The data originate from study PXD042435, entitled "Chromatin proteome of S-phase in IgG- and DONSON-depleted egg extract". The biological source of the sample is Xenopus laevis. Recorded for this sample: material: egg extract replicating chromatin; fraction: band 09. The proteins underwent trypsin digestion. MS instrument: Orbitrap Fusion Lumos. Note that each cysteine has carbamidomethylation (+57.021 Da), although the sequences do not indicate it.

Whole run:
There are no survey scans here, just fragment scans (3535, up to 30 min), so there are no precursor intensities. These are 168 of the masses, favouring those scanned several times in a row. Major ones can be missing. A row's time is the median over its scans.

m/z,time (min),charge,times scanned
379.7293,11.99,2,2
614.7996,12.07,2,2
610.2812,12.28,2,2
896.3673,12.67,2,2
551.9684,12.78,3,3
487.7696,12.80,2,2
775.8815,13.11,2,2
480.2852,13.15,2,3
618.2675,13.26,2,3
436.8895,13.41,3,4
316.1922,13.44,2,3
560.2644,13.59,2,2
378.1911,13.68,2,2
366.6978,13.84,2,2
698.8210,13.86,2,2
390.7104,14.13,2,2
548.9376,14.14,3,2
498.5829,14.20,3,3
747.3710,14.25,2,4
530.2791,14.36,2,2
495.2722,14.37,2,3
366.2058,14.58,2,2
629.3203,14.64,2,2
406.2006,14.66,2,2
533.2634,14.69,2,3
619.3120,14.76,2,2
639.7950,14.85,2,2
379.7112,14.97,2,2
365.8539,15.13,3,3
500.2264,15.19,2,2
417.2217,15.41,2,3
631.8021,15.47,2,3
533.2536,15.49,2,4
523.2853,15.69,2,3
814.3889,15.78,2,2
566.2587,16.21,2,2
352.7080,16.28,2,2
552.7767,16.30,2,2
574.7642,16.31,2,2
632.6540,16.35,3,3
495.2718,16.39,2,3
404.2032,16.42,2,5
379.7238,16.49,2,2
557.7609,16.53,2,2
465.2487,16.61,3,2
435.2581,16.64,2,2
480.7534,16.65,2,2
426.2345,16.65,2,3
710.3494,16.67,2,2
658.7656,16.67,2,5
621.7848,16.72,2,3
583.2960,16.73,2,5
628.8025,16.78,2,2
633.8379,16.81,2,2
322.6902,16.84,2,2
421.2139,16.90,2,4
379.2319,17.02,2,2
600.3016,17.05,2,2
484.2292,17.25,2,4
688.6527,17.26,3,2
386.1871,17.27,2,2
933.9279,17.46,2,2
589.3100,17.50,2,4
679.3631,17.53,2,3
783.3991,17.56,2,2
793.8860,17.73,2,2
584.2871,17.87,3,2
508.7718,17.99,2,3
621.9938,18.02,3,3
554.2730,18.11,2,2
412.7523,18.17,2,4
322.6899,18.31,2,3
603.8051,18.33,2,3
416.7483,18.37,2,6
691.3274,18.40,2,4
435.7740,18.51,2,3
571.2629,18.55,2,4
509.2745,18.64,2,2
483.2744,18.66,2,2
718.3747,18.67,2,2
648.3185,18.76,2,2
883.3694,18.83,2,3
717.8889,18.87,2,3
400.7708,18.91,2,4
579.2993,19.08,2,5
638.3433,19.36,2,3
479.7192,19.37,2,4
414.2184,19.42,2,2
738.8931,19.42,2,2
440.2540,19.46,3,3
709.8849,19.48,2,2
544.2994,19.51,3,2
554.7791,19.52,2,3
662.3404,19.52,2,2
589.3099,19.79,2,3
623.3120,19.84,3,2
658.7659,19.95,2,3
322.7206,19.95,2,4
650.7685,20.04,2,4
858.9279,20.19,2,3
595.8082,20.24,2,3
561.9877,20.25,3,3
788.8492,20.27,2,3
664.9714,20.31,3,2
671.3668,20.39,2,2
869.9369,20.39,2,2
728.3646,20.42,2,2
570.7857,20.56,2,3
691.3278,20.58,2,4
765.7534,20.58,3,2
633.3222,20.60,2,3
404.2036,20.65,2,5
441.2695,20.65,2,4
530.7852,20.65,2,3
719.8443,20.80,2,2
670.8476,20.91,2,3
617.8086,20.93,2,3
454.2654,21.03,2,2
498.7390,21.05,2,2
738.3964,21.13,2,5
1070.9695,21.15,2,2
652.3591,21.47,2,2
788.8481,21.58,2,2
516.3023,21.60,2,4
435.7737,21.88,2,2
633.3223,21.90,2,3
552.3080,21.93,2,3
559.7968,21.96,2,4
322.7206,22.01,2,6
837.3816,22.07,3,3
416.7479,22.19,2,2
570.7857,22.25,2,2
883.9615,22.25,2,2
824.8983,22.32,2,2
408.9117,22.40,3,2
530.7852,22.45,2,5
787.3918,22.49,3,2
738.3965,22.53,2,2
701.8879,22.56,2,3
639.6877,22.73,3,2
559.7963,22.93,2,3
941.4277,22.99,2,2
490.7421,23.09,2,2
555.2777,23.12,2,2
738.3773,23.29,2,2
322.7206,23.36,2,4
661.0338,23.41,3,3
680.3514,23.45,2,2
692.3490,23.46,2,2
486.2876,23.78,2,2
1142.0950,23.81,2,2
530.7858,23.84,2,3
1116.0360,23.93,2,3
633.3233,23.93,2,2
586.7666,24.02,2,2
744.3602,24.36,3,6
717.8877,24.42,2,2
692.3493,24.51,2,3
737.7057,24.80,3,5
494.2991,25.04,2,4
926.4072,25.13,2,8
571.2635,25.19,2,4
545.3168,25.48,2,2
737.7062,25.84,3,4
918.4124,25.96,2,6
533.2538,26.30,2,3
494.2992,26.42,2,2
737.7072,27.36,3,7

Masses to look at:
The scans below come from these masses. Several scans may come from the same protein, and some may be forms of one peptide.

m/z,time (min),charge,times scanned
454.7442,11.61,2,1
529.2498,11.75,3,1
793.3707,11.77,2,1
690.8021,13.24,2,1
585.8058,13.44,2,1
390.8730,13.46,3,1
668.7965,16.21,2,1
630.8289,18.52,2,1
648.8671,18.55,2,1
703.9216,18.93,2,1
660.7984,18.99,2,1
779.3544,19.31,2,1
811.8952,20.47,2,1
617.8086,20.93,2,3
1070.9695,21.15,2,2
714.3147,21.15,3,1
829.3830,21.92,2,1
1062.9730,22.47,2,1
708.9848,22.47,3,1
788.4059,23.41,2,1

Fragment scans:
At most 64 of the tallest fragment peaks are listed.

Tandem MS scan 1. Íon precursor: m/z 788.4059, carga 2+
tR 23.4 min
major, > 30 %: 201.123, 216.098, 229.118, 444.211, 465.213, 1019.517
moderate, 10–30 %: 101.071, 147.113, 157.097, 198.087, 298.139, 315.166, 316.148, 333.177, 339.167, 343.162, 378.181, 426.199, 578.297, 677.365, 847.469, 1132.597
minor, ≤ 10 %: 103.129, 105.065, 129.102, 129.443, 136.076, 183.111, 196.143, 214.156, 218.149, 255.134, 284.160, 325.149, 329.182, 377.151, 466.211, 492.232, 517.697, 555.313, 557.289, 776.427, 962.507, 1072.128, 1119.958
Call: DLSQIGDAVVISCAK
Certainty: 99%
Identified fragments: {"147.11": "y1", "218.15": "y2", "378.18": "y3", "465.21": "y4", "578.30": "y5", "677.37": "y6", "776.43": "y7", "847.47": "y8", "962.51": "y9", "1019.52": "y10", "1132.60": "y11", "229.12": "b2", "316.15": "b3", "444.21": "b4", "557.29": "b5", "129.10": "y1-H2O", "298.14": "b3-H2O", "426.20": "b4-H2O", "201.12": "a2", "198.09": "internal SQ-H2O", "216.10": "internal SQ", "329.18": "internal LSQ", "343.16": "internal GDAV", "101.07": "Q immonium"}

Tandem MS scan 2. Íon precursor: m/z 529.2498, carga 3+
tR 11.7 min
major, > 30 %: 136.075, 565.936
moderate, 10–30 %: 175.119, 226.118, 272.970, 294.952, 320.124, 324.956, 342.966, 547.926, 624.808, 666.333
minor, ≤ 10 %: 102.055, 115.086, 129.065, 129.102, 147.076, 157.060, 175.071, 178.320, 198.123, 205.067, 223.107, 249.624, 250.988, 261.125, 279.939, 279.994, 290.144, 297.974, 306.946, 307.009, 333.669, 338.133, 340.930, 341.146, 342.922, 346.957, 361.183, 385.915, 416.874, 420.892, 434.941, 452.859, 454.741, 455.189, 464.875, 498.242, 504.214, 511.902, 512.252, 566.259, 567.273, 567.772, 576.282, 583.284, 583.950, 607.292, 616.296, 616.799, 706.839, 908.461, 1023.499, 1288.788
Call: SSYPQDNKPAHADR
Certainty: 99%
Identified fragments: {"175.12": "y1", "290.14": "y2", "361.18": "y3", "498.24": "y4", "249.62": "y4 2+", "666.33": "y6", "333.67": "y6 2+", "908.46": "y8", "454.74": "y8 2+", "1023.50": "y9", "512.25": "y9 2+", "576.28": "y10 2+", "624.81": "y11 2+", "416.87": "y11 3+", "175.07": "b2", "338.13": "b3", "567.27": "y10-H2O 2+", "567.77": "y10-NH3 2+", "616.30": "y11-NH3 2+", "157.06": "b2-H2O", "320.12": "b3-H2O", "147.08": "a2", "198.12": "internal PQ-CO", "226.12": "internal PQ", "261.13": "internal YP", "341.15": "internal PQD", "455.19": "internal PQDN", "583.28": "internal PQDNK", "136.08": "Y immonium", "616.80": "y11-NH3 2+ M+1"}

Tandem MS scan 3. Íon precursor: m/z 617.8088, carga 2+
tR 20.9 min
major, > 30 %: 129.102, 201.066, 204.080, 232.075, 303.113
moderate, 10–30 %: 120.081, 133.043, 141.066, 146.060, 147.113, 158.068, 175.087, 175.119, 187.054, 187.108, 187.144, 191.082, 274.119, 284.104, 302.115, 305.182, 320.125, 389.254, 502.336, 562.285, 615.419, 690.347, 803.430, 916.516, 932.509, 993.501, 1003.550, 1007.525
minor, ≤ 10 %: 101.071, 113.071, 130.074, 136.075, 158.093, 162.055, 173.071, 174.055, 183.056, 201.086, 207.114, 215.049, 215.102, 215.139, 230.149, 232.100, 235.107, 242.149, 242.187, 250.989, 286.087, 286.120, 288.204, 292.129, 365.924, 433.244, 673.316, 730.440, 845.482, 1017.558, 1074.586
Call: CAASDDIITLR
Certainty: 99%
Identified fragments: {"175.12": "y1", "288.20": "y2", "389.25": "y3", "502.34": "y4", "615.42": "y5", "730.44": "y6", "845.48": "y7", "932.51": "y8", "1003.55": "y9", "1074.59": "y10", "232.08": "b2", "303.11": "b3", "158.09": "y1-NH3", "133.04": "a1", "204.08": "a2"}

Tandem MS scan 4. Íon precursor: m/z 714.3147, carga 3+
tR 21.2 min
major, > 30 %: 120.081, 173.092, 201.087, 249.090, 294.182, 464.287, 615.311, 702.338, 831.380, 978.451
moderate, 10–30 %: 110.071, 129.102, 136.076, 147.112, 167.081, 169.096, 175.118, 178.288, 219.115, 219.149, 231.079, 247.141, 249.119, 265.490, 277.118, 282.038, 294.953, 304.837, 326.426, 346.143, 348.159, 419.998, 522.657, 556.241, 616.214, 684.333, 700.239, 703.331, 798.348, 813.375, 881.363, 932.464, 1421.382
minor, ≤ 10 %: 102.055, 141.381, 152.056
Call: AEDNADTVTM(+15.99)VFESPNQEK
Certainty: 90%
Identified fragments: {"147.11": "y1", "615.31": "y5", "702.34": "y6", "831.38": "y7", "978.45": "y8", "201.09": "b2", "616.21": "b6", "129.10": "y1-H2O", "684.33": "y6-H2O", "813.38": "y7-H2O", "700.24": "b7-NH3", "173.09": "a2", "231.08": "internal TM(+15.99)-H2O", "249.09": "internal TM(+15.99)", "277.12": "internal FE", "348.16": "internal VTM(+15.99)", "102.06": "E immonium", "120.08": "F immonium"}

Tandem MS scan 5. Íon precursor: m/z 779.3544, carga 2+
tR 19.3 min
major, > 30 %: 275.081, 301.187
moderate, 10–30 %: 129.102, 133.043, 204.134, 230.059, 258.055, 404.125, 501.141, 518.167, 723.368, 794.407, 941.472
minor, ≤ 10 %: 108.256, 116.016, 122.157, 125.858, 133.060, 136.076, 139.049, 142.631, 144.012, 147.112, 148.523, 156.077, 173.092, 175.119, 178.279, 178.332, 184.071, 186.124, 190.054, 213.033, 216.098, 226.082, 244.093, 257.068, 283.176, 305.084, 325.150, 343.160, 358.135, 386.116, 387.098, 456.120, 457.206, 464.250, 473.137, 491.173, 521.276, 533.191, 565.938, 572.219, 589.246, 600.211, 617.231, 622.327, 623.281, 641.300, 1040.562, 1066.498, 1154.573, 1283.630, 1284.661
Call: CNENVFATTGYPGK
Certainty: 99%
Identified fragments: {"147.11": "y1", "204.13": "y2", "301.19": "y3", "464.25": "y4", "521.28": "y5", "622.33": "y6", "723.37": "y7", "794.41": "y8", "941.47": "y9", "1154.57": "y11", "1283.63": "y12", "275.08": "b2", "404.13": "b3", "518.17": "b4", "617.23": "b5", "129.10": "y1-H2O", "186.12": "y2-H2O", "283.18": "y3-H2O", "257.07": "b2-H2O", "258.06": "b2-NH3", "386.12": "b3-H2O", "387.10": "b3-NH3", "501.14": "b4-NH3", "600.21": "b5-NH3", "133.04": "a1", "173.09": "internal AT", "216.10": "internal NE-CO", "226.08": "internal NE-H2O", "244.09": "internal NE", "325.15": "internal ENV-H2O", "343.16": "internal ENV", "358.14": "internal NEN", "457.21": "internal NENV", "136.08": "Y immonium"}

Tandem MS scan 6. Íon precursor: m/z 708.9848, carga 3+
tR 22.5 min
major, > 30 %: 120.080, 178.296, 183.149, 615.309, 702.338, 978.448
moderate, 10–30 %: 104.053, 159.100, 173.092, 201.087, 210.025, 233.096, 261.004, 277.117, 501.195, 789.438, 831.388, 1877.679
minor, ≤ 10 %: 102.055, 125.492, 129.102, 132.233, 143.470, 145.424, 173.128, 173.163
Relative to scan 4, the neutral mass is about 15.99 Da lighter. The peaks in common include that scan's b2, y5, y6, y7 and y8.
Call: AEDNADTVTMVFESPNQEK
Certainty: 90%
Identified fragments: {"615.31": "y5", "702.34": "y6", "831.39": "y7", "978.45": "y8", "201.09": "b2", "501.20": "b5", "129.10": "y1-H2O", "173.09": "a2", "233.10": "internal TM", "277.12": "internal FE", "102.06": "E immonium", "104.05": "M immonium", "120.08": "F immonium"}

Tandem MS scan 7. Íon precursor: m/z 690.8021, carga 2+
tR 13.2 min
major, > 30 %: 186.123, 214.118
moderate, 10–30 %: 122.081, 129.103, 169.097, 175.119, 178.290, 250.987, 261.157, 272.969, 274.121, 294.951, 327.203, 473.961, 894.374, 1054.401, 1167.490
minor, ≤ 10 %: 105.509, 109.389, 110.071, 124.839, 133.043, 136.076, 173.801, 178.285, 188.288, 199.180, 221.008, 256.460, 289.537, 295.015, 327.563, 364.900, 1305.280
Call: NVLCSSCNGQGGK
Certainty: 90%
Identified fragments: {"261.16": "y3", "894.37": "y9", "1054.40": "y10", "1167.49": "y11", "214.12": "b2", "327.20": "b3", "129.10": "y1-H2O", "186.12": "a2", "274.12": "internal LC", "133.04": "C(cam) immonium"}

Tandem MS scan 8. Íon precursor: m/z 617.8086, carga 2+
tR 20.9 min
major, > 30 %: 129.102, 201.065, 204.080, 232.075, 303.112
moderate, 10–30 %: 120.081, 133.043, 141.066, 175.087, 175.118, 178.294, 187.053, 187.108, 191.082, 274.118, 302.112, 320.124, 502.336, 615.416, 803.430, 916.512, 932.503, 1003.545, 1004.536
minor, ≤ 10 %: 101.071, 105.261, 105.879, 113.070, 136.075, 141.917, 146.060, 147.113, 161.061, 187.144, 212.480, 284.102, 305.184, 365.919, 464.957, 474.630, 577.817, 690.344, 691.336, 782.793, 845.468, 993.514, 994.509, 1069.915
Same precursor as scan 3 and at about the same time. Recurring here: that scan's b2, b3, y1, y4, y5, y7, y8 and y9.
Call: CAASDDIITLR
Certainty: 99%
Identified fragments: {"175.12": "y1", "502.34": "y4", "615.42": "y5", "845.47": "y7", "932.50": "y8", "1003.55": "y9", "232.08": "b2", "303.11": "b3", "133.04": "a1", "204.08": "a2"}

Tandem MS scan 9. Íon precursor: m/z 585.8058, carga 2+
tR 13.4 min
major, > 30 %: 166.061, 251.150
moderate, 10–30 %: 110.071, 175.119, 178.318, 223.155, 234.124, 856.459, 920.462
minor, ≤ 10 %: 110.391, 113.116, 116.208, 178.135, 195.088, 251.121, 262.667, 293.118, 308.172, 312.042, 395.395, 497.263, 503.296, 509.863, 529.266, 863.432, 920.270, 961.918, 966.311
Call: LHGM(+15.99)NVNTIR
Certainty: 99%
Identified fragments: {"175.12": "y1", "503.30": "y4", "863.43": "y7", "920.46": "y8", "529.27": "y9 2+", "251.15": "b2", "308.17": "b3", "856.46": "y8-CH4SO", "497.26": "y9-CH4SO 2+", "223.16": "a2", "195.09": "internal HG", "110.07": "H immonium"}

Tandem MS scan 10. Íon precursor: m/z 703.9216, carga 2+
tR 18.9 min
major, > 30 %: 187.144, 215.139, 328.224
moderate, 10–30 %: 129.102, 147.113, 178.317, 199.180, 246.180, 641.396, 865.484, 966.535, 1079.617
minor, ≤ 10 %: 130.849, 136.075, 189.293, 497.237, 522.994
Call: TIIITSHPGQIVK
Certainty: 99%
Identified fragments: {"147.11": "y1", "246.18": "y2", "641.40": "y6", "865.48": "y8", "966.54": "y9", "1079.62": "y10", "215.14": "b2", "328.22": "b3", "129.10": "y1-H2O", "187.14": "a2"}

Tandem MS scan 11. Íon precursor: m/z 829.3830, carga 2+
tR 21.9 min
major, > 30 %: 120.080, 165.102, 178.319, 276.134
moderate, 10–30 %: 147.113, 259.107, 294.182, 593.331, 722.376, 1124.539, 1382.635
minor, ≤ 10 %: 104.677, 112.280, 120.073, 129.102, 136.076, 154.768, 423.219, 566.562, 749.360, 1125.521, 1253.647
Call: FQEEDSTVEGIEFK
Certainty: 99%
Identified fragments: {"147.11": "y1", "294.18": "y2", "593.33": "y5", "722.38": "y6", "1124.54": "y10", "1382.64": "y12", "276.13": "b2", "129.10": "y1-H2O", "259.11": "b2-NH3", "120.08": "F immonium"}

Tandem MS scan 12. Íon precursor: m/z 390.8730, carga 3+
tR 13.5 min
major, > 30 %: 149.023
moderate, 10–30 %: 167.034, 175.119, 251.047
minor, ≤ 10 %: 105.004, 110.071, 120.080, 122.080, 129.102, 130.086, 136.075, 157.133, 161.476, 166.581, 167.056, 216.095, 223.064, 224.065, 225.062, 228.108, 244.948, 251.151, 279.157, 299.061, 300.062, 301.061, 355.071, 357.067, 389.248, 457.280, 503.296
Same neutral mass as scan 9, in a different charge state and at about the same time. Shared peaks include that scan's b2, y1 and y4.
Call: LHGM(+15.99)NVNTIR
Certainty: 99%
Identified fragments: {"175.12": "y1", "389.25": "y3", "503.30": "y4", "251.15": "b2", "228.11": "b4 2+", "110.07": "H immonium"}

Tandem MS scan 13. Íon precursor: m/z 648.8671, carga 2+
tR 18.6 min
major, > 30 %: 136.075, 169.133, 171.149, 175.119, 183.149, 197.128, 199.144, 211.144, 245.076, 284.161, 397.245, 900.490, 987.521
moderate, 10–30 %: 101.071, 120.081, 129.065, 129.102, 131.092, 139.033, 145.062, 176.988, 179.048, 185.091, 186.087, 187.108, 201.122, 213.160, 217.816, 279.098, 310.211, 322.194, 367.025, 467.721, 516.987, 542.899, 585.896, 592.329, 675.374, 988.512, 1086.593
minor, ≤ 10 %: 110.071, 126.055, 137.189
Call: LPVSPQNTVSVR
Certainty: 99%
Identified fragments: {"175.12": "y1", "675.37": "y6", "900.49": "y8", "987.52": "y9", "1086.59": "y10", "592.33": "y11 2+", "211.14": "b2", "310.21": "b3", "397.25": "b4", "183.15": "a2", "284.16": "internal PVS", "101.07": "Q immonium"}

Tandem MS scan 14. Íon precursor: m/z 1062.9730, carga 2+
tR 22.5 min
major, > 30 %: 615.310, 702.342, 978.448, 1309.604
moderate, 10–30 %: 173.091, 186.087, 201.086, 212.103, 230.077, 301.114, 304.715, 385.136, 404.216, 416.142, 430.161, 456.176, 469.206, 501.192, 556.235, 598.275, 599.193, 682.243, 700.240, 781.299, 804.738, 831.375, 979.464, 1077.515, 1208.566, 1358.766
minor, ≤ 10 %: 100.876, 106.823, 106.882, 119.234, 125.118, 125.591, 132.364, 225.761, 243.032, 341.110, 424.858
The same neutral mass as scan 6, in a different charge state and at about the same time. Recurring here: scan 6's b2, b5, y5, y6, y7 and y8.
Call: AEDNADTVTMVFESPNQEK
Certainty: 99%
Identified fragments: {"404.22": "y3", "615.31": "y5", "702.34": "y6", "831.38": "y7", "978.45": "y8", "1077.52": "y9", "1208.57": "y10", "1309.60": "y11", "201.09": "b2", "430.16": "b4", "501.19": "b5", "598.28": "y5-NH3", "599.19": "b6-NH3", "700.24": "b7-NH3", "173.09": "a2", "186.09": "internal NA", "212.10": "internal PN", "230.08": "internal DN", "301.11": "internal DNA", "416.14": "internal DNAD", "469.21": "internal PNQE"}

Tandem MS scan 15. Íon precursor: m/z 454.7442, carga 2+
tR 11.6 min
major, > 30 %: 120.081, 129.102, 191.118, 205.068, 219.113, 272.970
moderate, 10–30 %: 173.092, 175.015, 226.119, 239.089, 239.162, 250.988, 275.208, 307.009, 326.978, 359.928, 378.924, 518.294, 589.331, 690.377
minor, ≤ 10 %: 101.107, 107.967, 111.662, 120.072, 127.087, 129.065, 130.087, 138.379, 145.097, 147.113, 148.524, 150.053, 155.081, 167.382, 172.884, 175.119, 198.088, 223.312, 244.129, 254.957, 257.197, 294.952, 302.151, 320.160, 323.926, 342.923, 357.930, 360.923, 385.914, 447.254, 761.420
Call: FATAAGDKK
Certainty: 99%
Identified fragments: {"147.11": "y1", "275.21": "y2", "447.25": "y4", "518.29": "y5", "589.33": "y6", "690.38": "y7", "761.42": "y8", "219.11": "b2", "320.16": "b3", "129.10": "y1-H2O", "130.09": "y1-NH3", "257.20": "y2-H2O", "302.15": "b3-H2O", "191.12": "a2", "129.07": "internal AG", "145.10": "internal AT-CO", "155.08": "internal AT-H2O", "173.09": "internal AT", "244.13": "internal DK", "101.11": "K immonium", "120.08": "F immonium"}

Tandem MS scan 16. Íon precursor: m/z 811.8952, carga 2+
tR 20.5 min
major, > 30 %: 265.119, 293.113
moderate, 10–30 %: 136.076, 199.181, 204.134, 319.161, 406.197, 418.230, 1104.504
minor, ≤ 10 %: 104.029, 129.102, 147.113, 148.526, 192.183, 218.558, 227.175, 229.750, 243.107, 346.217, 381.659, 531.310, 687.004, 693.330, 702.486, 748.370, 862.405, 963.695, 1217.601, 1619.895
Call: YEIINQNGCLVDGK
Certainty: 99%
Identified fragments: {"147.11": "y1", "204.13": "y2", "319.16": "y3", "418.23": "y4", "531.31": "y5", "748.37": "y7", "862.41": "y8", "1104.50": "y10", "1217.60": "y11", "293.11": "b2", "406.20": "b3", "129.10": "y1-H2O", "265.12": "a2", "199.18": "internal II-CO", "227.18": "internal II", "243.11": "internal NQ", "136.08": "Y immonium"}

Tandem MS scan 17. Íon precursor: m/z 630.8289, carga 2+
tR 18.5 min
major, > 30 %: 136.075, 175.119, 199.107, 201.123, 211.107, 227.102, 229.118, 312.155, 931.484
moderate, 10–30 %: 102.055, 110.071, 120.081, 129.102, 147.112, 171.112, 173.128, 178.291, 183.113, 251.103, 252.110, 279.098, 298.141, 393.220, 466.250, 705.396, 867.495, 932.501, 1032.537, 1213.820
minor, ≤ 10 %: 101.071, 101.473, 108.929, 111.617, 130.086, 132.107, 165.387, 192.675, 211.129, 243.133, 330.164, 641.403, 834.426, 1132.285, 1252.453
Call: EVTPEALQM(+15.99)VK
Certainty: 99%
Identified fragments: {"147.11": "y1", "393.22": "y3", "705.40": "y6", "834.43": "y7", "931.48": "y8", "466.25": "y8 2+", "1032.54": "y9", "229.12": "b2", "330.16": "b3", "129.10": "y1-H2O", "130.09": "y1-NH3", "867.50": "y8-CH4SO", "211.11": "b2-H2O", "312.16": "b3-H2O", "102.06": "a1", "201.12": "a2", "171.11": "internal TP-CO", "199.11": "internal TP", "227.10": "internal PE", "298.14": "internal PEA", "101.07": "Q immonium"}

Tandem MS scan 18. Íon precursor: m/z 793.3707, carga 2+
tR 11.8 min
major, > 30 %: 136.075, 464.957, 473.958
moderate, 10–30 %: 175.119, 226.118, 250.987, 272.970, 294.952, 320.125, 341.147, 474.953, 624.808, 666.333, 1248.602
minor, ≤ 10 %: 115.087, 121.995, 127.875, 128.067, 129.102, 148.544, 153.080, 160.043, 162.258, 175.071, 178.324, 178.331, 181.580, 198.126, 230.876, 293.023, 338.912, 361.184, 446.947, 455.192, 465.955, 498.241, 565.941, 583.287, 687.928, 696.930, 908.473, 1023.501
The same neutral mass as scan 2, at another charge and at about the same time. The peaks in common include scan 2's b2, y1, y3, y4, y6, y8, y9 and y11 2+.
Call: SSYPQDNKPAHADR
Certainty: 99%
Identified fragments: {"175.12": "y1", "361.18": "y3", "498.24": "y4", "666.33": "y6", "908.47": "y8", "1023.50": "y9", "1248.60": "y11", "624.81": "y11 2+", "175.07": "b2", "320.13": "b3-H2O", "341.15": "internal PQD", "455.19": "internal PQDN", "583.29": "internal PQDNK", "136.08": "Y immonium"}

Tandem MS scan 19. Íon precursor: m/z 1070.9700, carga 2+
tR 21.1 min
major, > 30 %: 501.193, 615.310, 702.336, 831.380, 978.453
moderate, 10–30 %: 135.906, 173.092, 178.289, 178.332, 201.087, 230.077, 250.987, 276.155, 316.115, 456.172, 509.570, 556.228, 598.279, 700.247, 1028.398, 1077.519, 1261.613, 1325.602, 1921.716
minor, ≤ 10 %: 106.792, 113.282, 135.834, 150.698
Same neutral mass as scan 4, in a different charge state and at about the same time. Shared peaks include scan 4's b2, y5, y6, y7 and y8.
Call: AEDNADTVTM(+15.99)VFESPNQEK
Certainty: 99%
Identified fragments: {"276.16": "y2", "615.31": "y5", "702.34": "y6", "831.38": "y7", "978.45": "y8", "1077.52": "y9", "1325.60": "y11", "201.09": "b2", "316.12": "b3", "501.19": "b5", "598.28": "y5-NH3", "1261.61": "y11-CH4SO", "700.25": "b7-NH3", "173.09": "a2", "230.08": "internal DN"}

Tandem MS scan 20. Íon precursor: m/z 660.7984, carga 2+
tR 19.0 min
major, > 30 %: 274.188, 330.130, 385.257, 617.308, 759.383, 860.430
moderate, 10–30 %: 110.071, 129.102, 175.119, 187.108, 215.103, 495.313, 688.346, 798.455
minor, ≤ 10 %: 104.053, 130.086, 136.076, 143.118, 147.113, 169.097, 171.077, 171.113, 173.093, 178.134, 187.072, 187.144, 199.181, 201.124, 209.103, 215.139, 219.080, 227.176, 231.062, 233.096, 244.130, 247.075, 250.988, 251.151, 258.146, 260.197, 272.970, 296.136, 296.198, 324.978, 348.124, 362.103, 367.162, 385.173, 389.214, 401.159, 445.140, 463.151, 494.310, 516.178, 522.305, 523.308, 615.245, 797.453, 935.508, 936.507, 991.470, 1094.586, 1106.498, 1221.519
Call: VDDMTAAPMDVR
Certainty: 99%
Identified fragments: {"175.12": "y1", "274.19": "y2", "389.21": "y3", "617.31": "y5", "688.35": "y6", "759.38": "y7", "860.43": "y8", "991.47": "y9", "1106.50": "y10", "1221.52": "y11", "215.10": "b2", "330.13": "b3", "615.25": "b6-H2O", "187.11": "a2", "169.10": "internal AP", "173.09": "internal TA", "219.08": "internal DM-CO", "231.06": "internal DD", "233.10": "internal MT", "244.13": "internal TAA", "247.08": "internal DM", "348.12": "internal DMT", "362.10": "internal DDM", "463.15": "internal DDMT", "104.05": "M immonium"}

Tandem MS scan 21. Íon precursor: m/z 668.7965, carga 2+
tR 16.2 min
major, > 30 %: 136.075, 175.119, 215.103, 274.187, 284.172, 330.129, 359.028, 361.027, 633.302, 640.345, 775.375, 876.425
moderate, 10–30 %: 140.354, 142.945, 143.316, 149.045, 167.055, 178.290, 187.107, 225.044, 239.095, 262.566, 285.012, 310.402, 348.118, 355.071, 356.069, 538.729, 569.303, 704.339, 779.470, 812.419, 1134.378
Relative to scan 20, this peptide measures about 16.00 Da heavier. The peaks in common include that scan's b2, b3, y1 and y2. Moved by the same mass: that scan's y5 to 633.30, y6 to 704.34, y7 to 775.38, y8 to 876.43.
Call: VDDMTAAPM(+15.99)DVR
Certainty: 99%
Identified fragments: {"175.12": "y1", "274.19": "y2", "633.30": "y5", "704.34": "y6", "775.38": "y7", "876.43": "y8", "215.10": "b2", "330.13": "b3", "569.30": "y5-CH4SO", "640.35": "y6-CH4SO", "187.11": "a2"}

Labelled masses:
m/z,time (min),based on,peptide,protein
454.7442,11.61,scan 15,FATAAGDKK,nup37.L
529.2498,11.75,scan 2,SSYPQDNKPAHADR,nup37.L
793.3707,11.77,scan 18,SSYPQDNKPAHADR,nup37.L
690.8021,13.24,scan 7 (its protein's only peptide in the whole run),NVLCSSCNGQGGK,dnaja2.L (rests on one peptide)
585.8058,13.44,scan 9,LHGM(+15.99)NVNTIR,rpa2-a
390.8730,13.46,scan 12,LHGM(+15.99)NVNTIR,rpa2-a
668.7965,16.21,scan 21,VDDMTAAPM(+15.99)DVR,rpa2-a (or a close relative)
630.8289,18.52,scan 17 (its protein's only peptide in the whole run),EVTPEALQM(+15.99)VK,Phosphoribosylaminoimidazole carboxylase (A0A974DX35) (rests on one peptide)
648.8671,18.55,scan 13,LPVSPQNTVSVR,zp3.S
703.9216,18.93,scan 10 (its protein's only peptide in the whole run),TIIITSHPGQIVK,dnaja1.L (rests on one peptide)
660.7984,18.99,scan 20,VDDMTAAPMDVR,rpa2-a (or a close relative)
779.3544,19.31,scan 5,CNENVFATTGYPGK,nup37.L
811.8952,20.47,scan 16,YEIINQNGCLVDGK,zp3.S
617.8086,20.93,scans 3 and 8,CAASDDIITLR,pcna
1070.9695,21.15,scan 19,AEDNADTVTM(+15.99)VFESPNQEK,pcna
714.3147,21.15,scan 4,AEDNADTVTM(+15.99)VFESPNQEK,pcna
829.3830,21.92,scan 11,FQEEDSTVEGIEFK,nup37.L
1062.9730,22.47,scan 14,AEDNADTVTMVFESPNQEK,pcna
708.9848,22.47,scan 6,AEDNADTVTMVFESPNQEK,pcna
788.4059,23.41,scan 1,DLSQIGDAVVISCAK,pcna

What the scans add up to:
- Scans 1, 3, 4, 6, 8, 14 and 19: 3 peptides of Proliferating cell nuclear antigen (pcna, P18248). These scans cover residues 81-110 and 150-164 of its 261 residues.
- Scans 2, 5, 11, 15 and 18: 4 peptides of Nucleoporin Nup37 (nup37.L, Q66IZ6). These scans cover residues 51-64, 95-103, 240-253 and 262-275 of its 326 residues.
- Scans 9, 12, 20 and 21: 2 peptides of Replication protein A 32 kDa subunit-A (rpa2-a, Q6IP18). These scans cover residues 97-108 and 240-249 of its 276 residues. 1 of the peptides could also come from a close relative.
- Scans 13 and 16: 2 peptides of Zona pellucida sperm-binding protein 3 (zp3.S, Q91728). These scans cover residues 63-74 and 258-271 of its 460 residues.